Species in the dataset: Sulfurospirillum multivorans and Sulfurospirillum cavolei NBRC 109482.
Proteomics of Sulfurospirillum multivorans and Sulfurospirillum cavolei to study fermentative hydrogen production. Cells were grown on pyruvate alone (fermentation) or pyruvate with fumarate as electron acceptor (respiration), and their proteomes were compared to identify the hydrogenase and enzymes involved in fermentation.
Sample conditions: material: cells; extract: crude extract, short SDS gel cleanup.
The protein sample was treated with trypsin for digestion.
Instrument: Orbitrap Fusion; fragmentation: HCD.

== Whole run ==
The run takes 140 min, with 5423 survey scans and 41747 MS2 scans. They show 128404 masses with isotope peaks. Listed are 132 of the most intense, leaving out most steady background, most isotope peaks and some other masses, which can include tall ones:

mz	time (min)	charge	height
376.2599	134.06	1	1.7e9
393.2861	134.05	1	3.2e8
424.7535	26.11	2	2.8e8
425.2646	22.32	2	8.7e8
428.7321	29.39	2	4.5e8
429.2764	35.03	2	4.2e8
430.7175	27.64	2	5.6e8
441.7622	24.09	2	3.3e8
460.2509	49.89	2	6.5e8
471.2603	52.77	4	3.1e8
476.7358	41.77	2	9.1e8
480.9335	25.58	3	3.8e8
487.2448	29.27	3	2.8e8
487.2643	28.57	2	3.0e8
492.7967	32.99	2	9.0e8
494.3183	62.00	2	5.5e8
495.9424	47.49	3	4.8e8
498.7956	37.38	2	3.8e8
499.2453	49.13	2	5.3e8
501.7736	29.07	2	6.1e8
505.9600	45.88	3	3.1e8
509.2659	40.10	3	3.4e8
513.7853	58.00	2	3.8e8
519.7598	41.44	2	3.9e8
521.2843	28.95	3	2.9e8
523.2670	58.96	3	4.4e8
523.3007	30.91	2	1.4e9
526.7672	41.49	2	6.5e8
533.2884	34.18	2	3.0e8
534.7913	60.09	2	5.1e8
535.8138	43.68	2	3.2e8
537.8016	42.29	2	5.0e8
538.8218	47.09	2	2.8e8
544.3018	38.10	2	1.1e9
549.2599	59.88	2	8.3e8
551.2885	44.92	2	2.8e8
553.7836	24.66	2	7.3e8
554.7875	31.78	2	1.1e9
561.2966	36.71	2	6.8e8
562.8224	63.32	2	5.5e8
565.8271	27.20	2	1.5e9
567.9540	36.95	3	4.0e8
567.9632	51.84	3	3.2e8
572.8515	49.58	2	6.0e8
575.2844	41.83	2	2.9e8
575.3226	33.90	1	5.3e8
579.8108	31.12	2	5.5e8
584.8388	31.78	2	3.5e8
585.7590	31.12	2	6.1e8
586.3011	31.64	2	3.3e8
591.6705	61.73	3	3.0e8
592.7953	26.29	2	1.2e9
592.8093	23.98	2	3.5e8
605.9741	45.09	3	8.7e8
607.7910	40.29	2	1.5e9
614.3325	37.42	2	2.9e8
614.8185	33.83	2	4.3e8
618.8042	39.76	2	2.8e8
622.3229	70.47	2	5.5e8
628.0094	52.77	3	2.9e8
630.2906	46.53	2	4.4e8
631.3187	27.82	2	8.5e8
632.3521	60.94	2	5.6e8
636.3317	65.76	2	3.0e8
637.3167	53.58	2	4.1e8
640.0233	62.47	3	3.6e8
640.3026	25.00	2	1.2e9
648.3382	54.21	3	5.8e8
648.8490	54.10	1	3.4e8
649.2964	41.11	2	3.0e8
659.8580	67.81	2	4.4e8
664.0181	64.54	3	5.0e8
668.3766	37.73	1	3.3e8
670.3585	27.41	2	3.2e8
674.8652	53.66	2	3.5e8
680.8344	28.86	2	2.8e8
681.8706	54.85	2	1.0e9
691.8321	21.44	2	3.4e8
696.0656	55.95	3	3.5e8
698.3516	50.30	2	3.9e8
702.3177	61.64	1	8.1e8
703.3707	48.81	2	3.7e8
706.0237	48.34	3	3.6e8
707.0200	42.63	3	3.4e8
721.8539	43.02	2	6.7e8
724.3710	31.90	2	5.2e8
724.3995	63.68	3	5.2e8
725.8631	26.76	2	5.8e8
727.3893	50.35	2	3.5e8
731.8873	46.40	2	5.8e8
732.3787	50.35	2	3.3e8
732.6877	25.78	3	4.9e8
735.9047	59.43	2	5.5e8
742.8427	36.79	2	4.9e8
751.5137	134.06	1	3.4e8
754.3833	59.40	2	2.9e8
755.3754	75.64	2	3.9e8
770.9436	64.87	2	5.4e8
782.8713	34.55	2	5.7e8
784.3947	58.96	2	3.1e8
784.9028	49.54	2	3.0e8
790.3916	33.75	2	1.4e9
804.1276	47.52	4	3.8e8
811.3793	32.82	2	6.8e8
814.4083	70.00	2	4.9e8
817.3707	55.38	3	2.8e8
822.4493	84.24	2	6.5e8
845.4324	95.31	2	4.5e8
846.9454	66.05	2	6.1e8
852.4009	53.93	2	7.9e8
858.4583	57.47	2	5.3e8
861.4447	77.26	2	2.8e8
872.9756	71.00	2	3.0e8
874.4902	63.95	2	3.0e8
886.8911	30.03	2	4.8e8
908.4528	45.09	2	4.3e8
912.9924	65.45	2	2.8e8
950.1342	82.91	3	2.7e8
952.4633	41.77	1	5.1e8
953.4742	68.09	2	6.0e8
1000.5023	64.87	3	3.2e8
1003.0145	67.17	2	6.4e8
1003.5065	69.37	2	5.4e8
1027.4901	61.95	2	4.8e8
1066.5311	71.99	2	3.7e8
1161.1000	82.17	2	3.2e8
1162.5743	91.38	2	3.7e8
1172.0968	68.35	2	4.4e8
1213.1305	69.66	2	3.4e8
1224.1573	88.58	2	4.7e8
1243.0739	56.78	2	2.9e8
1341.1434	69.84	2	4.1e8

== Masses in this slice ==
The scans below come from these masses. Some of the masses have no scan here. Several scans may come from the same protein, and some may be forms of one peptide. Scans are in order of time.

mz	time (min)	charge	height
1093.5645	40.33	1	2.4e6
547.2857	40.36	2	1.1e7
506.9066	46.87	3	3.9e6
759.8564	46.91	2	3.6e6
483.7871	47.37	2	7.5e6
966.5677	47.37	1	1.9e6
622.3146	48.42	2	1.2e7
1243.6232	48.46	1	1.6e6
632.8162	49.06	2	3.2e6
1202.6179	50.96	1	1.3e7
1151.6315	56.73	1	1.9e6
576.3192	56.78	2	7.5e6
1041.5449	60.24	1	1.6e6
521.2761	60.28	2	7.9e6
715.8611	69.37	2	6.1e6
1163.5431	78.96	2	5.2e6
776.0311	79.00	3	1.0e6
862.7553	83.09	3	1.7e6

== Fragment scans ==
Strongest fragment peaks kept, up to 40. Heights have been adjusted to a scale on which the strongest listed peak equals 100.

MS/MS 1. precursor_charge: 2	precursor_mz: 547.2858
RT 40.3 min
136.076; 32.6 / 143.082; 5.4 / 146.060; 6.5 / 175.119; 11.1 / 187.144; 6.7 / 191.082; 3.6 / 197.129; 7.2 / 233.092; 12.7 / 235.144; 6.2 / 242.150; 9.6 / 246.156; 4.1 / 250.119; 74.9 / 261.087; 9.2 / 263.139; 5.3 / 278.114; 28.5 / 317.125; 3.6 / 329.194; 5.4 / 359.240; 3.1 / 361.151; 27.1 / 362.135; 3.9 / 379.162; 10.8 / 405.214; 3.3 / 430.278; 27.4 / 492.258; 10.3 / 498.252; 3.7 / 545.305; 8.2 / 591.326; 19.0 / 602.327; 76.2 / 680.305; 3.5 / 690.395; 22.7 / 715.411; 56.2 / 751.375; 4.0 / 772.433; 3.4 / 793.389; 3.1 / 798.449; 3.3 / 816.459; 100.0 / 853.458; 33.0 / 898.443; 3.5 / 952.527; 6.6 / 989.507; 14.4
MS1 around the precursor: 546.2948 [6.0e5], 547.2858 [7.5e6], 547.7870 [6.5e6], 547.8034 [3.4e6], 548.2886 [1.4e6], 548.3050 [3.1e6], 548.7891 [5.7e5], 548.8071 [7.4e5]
Ions assigned: 136.076 [immonium Y] | 175.119 [y1] | 246.156 [y2] | 250.119 [a2] | 261.087 [b2-NH3] | 278.114 [b2] | 359.240 [y3] | 361.151 [b3-H2O] | 362.135 [b3-NH3] | 379.162 [b3] | 430.278 [y4] | 545.305 [y5] | 602.327 [y6] | 715.411 [y7] | 798.449 [y8-H2O] | 816.459 [y8]
Assignment: NYTIGDAIAR
Assignment confidence: secure, 99%
Looks chimeric with: AAVYVVYGPR, charge 2, m/z 547.80; its peaks: 143.082 [b2] | 242.150 [b3] | 329.194 [y3] | 405.214 [b4] | 492.258 [y4] | 591.326 [y5] | 690.395 [y6] | 853.458 [y7] | 952.527 [y8]

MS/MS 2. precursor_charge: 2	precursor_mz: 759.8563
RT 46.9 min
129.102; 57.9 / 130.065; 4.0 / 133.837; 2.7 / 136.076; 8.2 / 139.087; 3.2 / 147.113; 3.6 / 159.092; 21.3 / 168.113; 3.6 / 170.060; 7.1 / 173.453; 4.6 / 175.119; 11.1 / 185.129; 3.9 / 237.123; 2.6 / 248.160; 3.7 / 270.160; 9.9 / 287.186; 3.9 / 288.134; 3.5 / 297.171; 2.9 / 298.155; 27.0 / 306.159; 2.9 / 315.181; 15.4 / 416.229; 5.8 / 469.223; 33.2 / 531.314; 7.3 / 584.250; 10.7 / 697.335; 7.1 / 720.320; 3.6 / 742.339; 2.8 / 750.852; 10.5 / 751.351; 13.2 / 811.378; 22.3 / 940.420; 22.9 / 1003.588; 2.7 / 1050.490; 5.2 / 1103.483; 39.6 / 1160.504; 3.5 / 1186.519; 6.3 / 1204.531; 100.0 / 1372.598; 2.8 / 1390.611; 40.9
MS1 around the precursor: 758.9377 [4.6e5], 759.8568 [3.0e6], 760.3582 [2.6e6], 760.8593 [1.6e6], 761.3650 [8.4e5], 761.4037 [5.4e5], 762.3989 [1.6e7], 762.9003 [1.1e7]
Ions assigned: 136.076 [immonium Y] | 159.092 [immonium W] | 175.119 [y1] | 287.186 [a2] | 288.134 [WT internal] | 297.171 [b2-H2O] | 298.155 [b2-NH3] | 306.159 [y2] | 315.181 [b2] | 416.229 [b3] | 469.223 [y3] | 584.250 [y4] | 697.335 [y5] | 750.852 [prec-H2O(2+)] | 751.351 [prec-NH3(2+)] | 811.378 [y6] | 940.420 [y7] | 1050.490 [b8] | 1103.483 [y8] | 1186.519 [y9-H2O] | 1204.531 [y9] | 1372.598 [y10-H2O] | 1390.611 [y10]
Assignment: KWTYENIDYMR
Assignment confidence: secure, 99%

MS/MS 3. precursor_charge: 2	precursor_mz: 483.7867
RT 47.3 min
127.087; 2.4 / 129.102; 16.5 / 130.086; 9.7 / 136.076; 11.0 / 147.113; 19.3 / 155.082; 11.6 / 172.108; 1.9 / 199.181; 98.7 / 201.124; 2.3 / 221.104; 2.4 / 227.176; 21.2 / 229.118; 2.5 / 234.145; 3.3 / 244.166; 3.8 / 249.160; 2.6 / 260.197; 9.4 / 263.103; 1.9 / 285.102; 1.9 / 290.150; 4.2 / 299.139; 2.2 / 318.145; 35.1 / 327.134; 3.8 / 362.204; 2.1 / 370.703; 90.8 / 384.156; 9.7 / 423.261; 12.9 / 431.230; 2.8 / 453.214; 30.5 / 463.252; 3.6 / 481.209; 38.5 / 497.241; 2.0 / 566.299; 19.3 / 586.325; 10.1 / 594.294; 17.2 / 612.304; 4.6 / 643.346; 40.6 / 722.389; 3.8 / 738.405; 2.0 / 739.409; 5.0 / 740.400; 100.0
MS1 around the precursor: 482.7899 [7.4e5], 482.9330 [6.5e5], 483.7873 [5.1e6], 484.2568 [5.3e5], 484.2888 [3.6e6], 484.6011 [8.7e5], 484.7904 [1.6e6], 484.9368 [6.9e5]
Ions assigned: 127.087 [PG-CO internal] | 129.102 [y1-H2O] | 130.086 [y1-NH3] | 136.076 [immonium Y] | 147.113 [y1] | 155.082 [PG internal] | 199.181 [a2] | 227.176 [b2] | 260.197 [y2] | 299.139 [YY-CO internal] | 318.145 [PGY internal] | 327.134 [YY internal] | 370.703 [y6(2+)] | 384.156 [GYY internal] | 423.261 [y3] | 431.230 [LPGY internal] | 481.209 [PGYY internal] | 497.241 [GYYL internal] | 586.325 [y4] | 594.294 [PGYYL internal] | 643.346 [y5] | 740.400 [y6]
Assignment: LLPGYYLK
Assignment confidence: secure, 99%

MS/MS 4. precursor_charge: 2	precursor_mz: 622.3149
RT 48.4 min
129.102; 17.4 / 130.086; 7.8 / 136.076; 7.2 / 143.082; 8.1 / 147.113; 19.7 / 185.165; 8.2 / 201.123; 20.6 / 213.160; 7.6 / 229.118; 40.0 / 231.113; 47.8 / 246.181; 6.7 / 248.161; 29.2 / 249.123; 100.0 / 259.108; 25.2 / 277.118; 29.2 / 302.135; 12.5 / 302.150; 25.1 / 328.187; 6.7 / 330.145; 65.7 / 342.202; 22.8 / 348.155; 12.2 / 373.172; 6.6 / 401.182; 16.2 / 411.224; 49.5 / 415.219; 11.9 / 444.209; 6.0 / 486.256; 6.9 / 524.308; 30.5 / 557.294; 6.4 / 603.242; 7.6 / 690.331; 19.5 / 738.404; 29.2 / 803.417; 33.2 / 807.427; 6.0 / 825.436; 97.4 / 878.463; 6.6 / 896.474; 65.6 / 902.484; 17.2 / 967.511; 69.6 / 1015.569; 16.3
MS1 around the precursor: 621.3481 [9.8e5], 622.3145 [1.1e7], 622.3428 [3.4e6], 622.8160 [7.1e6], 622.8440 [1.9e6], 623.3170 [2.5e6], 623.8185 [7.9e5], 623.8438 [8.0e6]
Ions assigned: 129.102 [y1-H2O] | 130.086 [y1-NH3] | 136.076 [immonium Y] | 143.082 [AA internal] | 147.113 [y1] | 185.165 [VL-CO internal] | 213.160 [VL internal] | 248.161 [y2] | 249.123 [a2] | 259.108 [b2-H2O] | 277.118 [b2] | 302.135 [SDV internal] | 328.187 [DVL internal] | 330.145 [b3-H2O] | 348.155 [b3] | 373.172 [ASDV internal] | 401.182 [b4-H2O] | 411.224 [y3] | 415.219 [SDVL internal] | 524.308 [y4] | 603.242 [b6-H2O] | 738.404 [y6] | 807.427 [y7-H2O] | 825.436 [y7] | 878.463 [y8-H2O] | 896.474 [y8] | 967.511 [y9]
Assignment: EFAASDVLYTK
Assignment confidence: secure, 99%
Looks chimeric with: VELVIAEEDVK, charge 2, m/z 622.34; its peaks: 229.118 [b2] | 246.181 [y2] | 342.202 [b3] | 690.331 [y6] | 803.417 [y7] | 902.484 [y8] | 1015.569 [y9]

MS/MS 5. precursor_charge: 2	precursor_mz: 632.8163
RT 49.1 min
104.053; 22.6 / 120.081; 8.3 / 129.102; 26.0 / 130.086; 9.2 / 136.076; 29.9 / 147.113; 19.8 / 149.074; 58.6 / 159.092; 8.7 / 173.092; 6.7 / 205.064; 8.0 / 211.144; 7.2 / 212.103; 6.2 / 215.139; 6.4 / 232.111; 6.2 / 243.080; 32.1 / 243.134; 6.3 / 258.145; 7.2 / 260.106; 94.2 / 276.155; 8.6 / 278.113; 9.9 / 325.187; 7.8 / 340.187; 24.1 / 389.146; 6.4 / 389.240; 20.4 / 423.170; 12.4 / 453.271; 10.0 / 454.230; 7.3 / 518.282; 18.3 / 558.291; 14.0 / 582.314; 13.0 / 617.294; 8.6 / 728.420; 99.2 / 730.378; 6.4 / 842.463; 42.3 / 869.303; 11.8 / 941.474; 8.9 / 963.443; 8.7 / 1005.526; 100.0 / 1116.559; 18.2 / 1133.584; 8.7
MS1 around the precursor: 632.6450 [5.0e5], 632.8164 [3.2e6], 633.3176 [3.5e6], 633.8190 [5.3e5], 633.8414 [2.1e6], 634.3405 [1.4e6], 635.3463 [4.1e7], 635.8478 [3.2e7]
Ions assigned: 104.053 [immonium M] | 129.102 [y1-H2O] | 130.086 [y1-NH3] | 136.076 [immonium Y] | 147.113 [y1] | 211.144 [PL internal] | 212.103 [NP internal] | 215.139 [LE-CO internal] | 232.111 [a2] | 243.080 [b2-NH3] | 243.134 [LE internal] | 258.145 [y2-H2O] | 260.106 [b2] | 276.155 [y2] | 278.113 [YN internal] | 325.187 [NPL internal] | 340.187 [PLE internal] | 389.240 [y3] | 423.170 [b3] | 453.271 [PLEI internal] | 454.230 [NPLE internal] | 518.282 [y4] | 558.291 [y9-H2O(2+)] | 582.314 [PLEIE internal] | 728.420 [y6] | 842.463 [y7] | 1005.526 [y8] | 1116.559 [y9-NH3] | 1133.584 [y9]
Assignment: MQYNPLEIEK
Assignment confidence: uncertain, 50%
Runners-up: MQYNPLELEK (uncertain, 50%)

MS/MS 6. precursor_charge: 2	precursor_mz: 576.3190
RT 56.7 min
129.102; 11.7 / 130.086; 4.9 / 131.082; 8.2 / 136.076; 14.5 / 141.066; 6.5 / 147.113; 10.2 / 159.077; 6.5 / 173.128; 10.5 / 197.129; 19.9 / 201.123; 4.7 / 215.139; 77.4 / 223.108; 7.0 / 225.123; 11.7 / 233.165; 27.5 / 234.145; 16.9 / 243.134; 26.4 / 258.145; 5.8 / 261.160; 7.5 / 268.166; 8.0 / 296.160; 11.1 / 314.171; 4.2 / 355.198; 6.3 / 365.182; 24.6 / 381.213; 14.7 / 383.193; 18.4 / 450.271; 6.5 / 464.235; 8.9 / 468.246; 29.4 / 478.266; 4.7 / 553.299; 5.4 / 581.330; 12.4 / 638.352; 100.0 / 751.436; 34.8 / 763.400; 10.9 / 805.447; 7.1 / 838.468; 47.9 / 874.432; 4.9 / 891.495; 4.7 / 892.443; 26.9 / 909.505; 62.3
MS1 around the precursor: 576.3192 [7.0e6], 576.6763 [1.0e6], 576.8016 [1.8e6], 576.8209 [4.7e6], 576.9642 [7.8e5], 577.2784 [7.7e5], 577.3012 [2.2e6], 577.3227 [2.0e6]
Ions assigned: 129.102 [y1-H2O] | 130.086 [y1-NH3] | 131.082 [AS-CO internal] | 141.066 [AS-H2O internal] | 147.113 [y1] | 159.077 [AS internal] | 173.128 [SL-CO internal] | 201.123 [SL internal] | 215.139 [a2] | 225.123 [b2-H2O] | 234.145 [y2] | 243.134 [b2] | 258.145 [SLG internal] | 296.160 [b3-H2O] | 314.171 [b3] | 381.213 [y3] | 383.193 [b4-H2O] | 468.246 [y4] | 553.299 [b6-H2O] | 581.330 [y5] | 638.352 [y6] | 751.436 [y7] | 838.468 [y8] | 891.495 [y9-H2O] | 909.505 [y9]
Assignment: ELASLGLSFSK
Assignment confidence: secure, 99%

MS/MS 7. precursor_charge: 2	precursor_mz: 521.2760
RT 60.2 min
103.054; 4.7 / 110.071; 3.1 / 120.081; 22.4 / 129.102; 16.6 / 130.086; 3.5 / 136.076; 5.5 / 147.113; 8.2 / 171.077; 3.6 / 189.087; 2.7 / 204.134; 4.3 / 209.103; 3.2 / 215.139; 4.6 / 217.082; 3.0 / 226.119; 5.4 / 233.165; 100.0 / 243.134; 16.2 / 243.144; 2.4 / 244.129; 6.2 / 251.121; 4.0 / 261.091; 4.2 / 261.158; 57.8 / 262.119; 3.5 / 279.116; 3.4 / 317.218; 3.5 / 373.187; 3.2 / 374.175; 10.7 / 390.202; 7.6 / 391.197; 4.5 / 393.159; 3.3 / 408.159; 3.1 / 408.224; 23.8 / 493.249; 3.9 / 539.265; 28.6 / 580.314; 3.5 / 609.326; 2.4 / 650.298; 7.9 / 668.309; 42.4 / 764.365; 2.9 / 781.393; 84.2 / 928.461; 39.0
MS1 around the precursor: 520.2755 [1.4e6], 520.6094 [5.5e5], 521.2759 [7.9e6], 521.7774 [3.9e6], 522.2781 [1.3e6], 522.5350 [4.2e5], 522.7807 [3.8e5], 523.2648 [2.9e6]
Ions assigned: 120.081 [immonium F] | 129.102 [y1-H2O] | 130.086 [y1-NH3] | 147.113 [y1] | 215.139 [IE-CO internal] | 233.165 [a2] | 243.134 [IE internal] | 243.144 [y2-H2O] | 244.129 [y2-NH3] | 251.121 [MF-CO internal] | 261.091 [EM internal] | 261.158 [b2] | 262.119 [FN internal] | 279.116 [MF internal] | 374.175 [IEM internal] | 390.202 [FIE internal] | 391.197 [y6(2+)] | 393.159 [MFN internal] | 408.159 [EMF internal] | 408.224 [y3] | 539.265 [y4] | 650.298 [y5-H2O] | 668.309 [y5] | 764.365 [y6-NH3] | 781.393 [b6] | 928.461 [y7]
Assignment: IFIEMFNK
Assignment confidence: secure, 99%

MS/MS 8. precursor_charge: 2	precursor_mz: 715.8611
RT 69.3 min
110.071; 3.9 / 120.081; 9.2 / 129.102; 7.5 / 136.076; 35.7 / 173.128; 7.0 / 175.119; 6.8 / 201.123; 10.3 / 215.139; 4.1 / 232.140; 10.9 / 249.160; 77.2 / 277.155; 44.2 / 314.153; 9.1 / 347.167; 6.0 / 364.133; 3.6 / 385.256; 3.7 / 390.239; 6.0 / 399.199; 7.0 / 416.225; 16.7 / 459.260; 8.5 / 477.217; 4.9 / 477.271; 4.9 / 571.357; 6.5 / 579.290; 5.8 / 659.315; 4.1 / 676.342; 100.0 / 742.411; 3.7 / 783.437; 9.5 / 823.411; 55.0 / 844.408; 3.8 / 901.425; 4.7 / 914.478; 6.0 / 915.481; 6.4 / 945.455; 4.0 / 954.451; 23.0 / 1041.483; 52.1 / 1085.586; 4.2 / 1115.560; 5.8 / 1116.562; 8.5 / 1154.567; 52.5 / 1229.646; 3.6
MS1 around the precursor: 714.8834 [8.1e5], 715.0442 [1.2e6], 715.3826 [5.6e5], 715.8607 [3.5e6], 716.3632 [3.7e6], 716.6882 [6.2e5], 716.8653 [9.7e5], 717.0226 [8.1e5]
Ions assigned: 120.081 [immonium F] | 136.076 [immonium Y] | 173.128 [LS-CO internal] | 175.119 [y1] | 201.123 [LS internal] | 232.140 [y2] | 249.160 [a2] | 277.155 [b2] | 390.239 [b3] | 399.199 [y4-NH3] | 416.225 [y4] | 459.260 [b4-H2O] | 477.271 [b4] | 579.290 [y5] | 659.315 [y6-NH3] | 676.342 [y6] | 823.411 [y7] | 954.451 [y8] | 1041.483 [y9] | 1154.567 [y10]
Assignment: YILSMFPYPSGR
Assignment confidence: secure, 99%

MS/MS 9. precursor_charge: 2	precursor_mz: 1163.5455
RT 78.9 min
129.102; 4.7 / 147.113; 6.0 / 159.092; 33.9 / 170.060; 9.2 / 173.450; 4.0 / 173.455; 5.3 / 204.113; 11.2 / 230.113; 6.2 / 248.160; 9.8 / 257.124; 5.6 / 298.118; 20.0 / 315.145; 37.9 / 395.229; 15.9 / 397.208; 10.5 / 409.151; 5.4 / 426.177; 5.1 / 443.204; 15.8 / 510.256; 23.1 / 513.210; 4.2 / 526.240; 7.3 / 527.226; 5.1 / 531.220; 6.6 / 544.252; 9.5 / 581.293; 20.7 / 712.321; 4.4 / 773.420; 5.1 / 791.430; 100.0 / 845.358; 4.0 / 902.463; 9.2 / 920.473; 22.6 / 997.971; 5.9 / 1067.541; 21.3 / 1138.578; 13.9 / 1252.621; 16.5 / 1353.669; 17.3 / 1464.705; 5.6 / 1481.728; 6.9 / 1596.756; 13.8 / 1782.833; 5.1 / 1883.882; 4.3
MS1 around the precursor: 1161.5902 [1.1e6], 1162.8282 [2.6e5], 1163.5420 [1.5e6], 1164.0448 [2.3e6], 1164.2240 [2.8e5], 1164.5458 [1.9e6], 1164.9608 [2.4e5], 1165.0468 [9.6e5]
Ions assigned: 129.102 [y1-H2O] | 147.113 [y1] | 159.092 [immonium W] | 230.113 [QT internal] | 248.160 [y2] | 257.124 [QQ internal] | 298.118 [b2-NH3] | 315.145 [b2] | 395.229 [y3] | 397.208 [PLAD internal] | 426.177 [b3-NH3] | 443.204 [b3] | 510.256 [y4] | 526.240 [b4-H2O] | 527.226 [b4-NH3] | 531.220 [QTWD internal] | 544.252 [b4] | 581.293 [y5] | 712.321 [b5-H2O] | 773.420 [y7-H2O] | 791.430 [y7] | 845.358 [b6] | 902.463 [y8-H2O] | 920.473 [y8] | 1067.541 [y9] | 1138.578 [y10] | 1252.621 [y11] | 1353.669 [y12] | 1464.705 [y13-NH3] | 1481.728 [y13] | 1596.756 [y14] | 1782.833 [y15] | 1883.882 [y16]
Assignment: WQQTWDQTNAFEPLADFTK
Assignment confidence: secure, 99%

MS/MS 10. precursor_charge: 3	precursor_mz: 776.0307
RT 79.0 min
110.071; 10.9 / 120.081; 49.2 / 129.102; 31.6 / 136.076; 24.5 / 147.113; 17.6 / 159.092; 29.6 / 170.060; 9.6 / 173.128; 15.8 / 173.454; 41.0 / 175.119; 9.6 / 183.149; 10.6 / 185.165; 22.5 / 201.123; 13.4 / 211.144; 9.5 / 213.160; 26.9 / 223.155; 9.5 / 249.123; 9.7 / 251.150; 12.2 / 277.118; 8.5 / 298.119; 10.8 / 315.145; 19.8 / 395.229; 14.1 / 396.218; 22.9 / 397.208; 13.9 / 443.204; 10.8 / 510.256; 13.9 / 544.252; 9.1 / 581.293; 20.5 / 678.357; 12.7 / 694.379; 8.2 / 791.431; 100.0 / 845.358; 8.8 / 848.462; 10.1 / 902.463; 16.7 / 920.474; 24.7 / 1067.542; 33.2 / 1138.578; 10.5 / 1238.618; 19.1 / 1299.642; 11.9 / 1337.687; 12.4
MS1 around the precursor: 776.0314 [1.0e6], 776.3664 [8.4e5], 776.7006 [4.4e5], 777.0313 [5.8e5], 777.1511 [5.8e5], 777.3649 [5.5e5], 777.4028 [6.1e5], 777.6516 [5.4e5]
Same neutral mass as scan 9, in a different charge state and at about the same time. The peaks in common include scan 9's y1, y3, y4, y5, y7, y8, y9 and y10.
Ions assigned: 120.081 [immonium F] | 129.102 [y1-H2O] | 147.113 [y1] | 159.092 [immonium W] | 183.149 [PL-CO internal] | 211.144 [PL internal] | 249.123 [FT internal] | 277.118 [FE internal] | 298.119 [b2-NH3] | 315.145 [b2] | 395.229 [y3] | 396.218 [y7(2+)] | 397.208 [PLAD internal] | 443.204 [b3] | 510.256 [y4] | 544.252 [b4] | 581.293 [y5] | 694.379 [y6] | 791.431 [y7] | 845.358 [b6] | 902.463 [y8-H2O] | 920.474 [y8] | 1067.542 [y9] | 1138.578 [y10]
Assignment: WQQTWDQTNAFEPLADFTK
Assignment confidence: secure, 99%

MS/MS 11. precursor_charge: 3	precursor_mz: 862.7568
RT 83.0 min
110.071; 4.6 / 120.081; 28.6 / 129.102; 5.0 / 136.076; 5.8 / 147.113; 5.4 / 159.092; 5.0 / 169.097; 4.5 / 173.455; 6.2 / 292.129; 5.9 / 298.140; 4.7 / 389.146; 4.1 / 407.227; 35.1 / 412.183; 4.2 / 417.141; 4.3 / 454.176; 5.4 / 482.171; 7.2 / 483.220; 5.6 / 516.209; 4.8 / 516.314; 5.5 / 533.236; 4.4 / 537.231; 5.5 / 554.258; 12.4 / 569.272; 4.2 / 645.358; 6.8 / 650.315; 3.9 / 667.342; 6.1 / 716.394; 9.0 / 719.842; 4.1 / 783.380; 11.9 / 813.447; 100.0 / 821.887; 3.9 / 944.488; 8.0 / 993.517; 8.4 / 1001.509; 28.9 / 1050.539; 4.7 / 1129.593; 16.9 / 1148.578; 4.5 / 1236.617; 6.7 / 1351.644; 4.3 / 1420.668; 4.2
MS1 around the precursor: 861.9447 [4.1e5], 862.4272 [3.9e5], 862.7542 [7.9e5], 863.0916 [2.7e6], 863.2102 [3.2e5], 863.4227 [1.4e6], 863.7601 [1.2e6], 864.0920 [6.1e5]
Ions assigned: 110.071 [immonium H] | 120.081 [immonium F] | 129.102 [y1-H2O] | 147.113 [y1] | 159.092 [immonium W] | 169.097 [PA internal] | 292.129 [a3] | 298.140 [PAE internal] | 389.146 [WDS internal] | 407.227 [y8(2+)] | 412.183 [PAEN internal] | 417.141 [b4-NH3] | 483.220 [PAENA internal] | 516.209 [b5-NH3] | 516.314 [y5] | 533.236 [b5] | 554.258 [PAENAA internal] | 569.272 [PIGWD internal] | 645.358 [y6] | 716.394 [y7] | 719.842 [b13(2+)] | 783.380 [b7] | 813.447 [y8] | 821.887 [b15(2+)] | 944.488 [y9] | 993.517 [b9] | 1001.509 [y10] | 1050.539 [b10] | 1148.578 [y11] | 1236.617 [b11] | 1351.644 [b12] | 1420.668 [b13-H2O]
Assignment: N(deam)GFNVLHPIGWDSFGMPAENAAIK
Assignment confidence: probable, 85%
Runners-up: NGFN(deam)VLHPIGWDSFGMPAENAAIK (outside chance, 5%)

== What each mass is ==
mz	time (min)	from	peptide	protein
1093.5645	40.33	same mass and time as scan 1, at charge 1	NYTIGDAIAR	leuS
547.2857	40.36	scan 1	NYTIGDAIAR	leuS
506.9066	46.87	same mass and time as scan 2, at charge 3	KWTYENIDYMR	leuS
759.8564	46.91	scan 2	KWTYENIDYMR	leuS
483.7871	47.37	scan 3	LLPGYYLK	leuS
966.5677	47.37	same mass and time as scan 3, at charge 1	LLPGYYLK	leuS
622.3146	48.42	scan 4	EFAASDVLYTK	leuS
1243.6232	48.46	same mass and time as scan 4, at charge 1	EFAASDVLYTK	leuS
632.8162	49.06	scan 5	MQYNPLEIEK (I or L uncertain)	leuS
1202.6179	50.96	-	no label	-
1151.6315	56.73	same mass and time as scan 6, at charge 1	ELASLGLSFSK	leuS
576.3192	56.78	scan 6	ELASLGLSFSK	leuS
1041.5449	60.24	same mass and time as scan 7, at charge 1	IFIEMFNK	leuS
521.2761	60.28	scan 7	IFIEMFNK	leuS
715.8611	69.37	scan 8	YILSMFPYPSGR	leuS
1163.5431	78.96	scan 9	WQQTWDQTNAFEPLADFTK	leuS
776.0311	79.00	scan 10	WQQTWDQTNAFEPLADFTK	leuS
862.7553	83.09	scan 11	N(deam)GFNVLHPIGWDSFGMPAENAAIK (site uncertain)	leuS

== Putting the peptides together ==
- Scans 1, 2, 3, 4, 5, 6, 7, 8, 9, 10 and 11: 10 peptides of Leucine--tRNA ligase (leuS, A0AA86E033). These scans cover residues 1-10, 12-30, 34-45, 53-62, 67-90, 97-107, 109-119, 122-132, 137-144 and 185-192 of its 815 residues.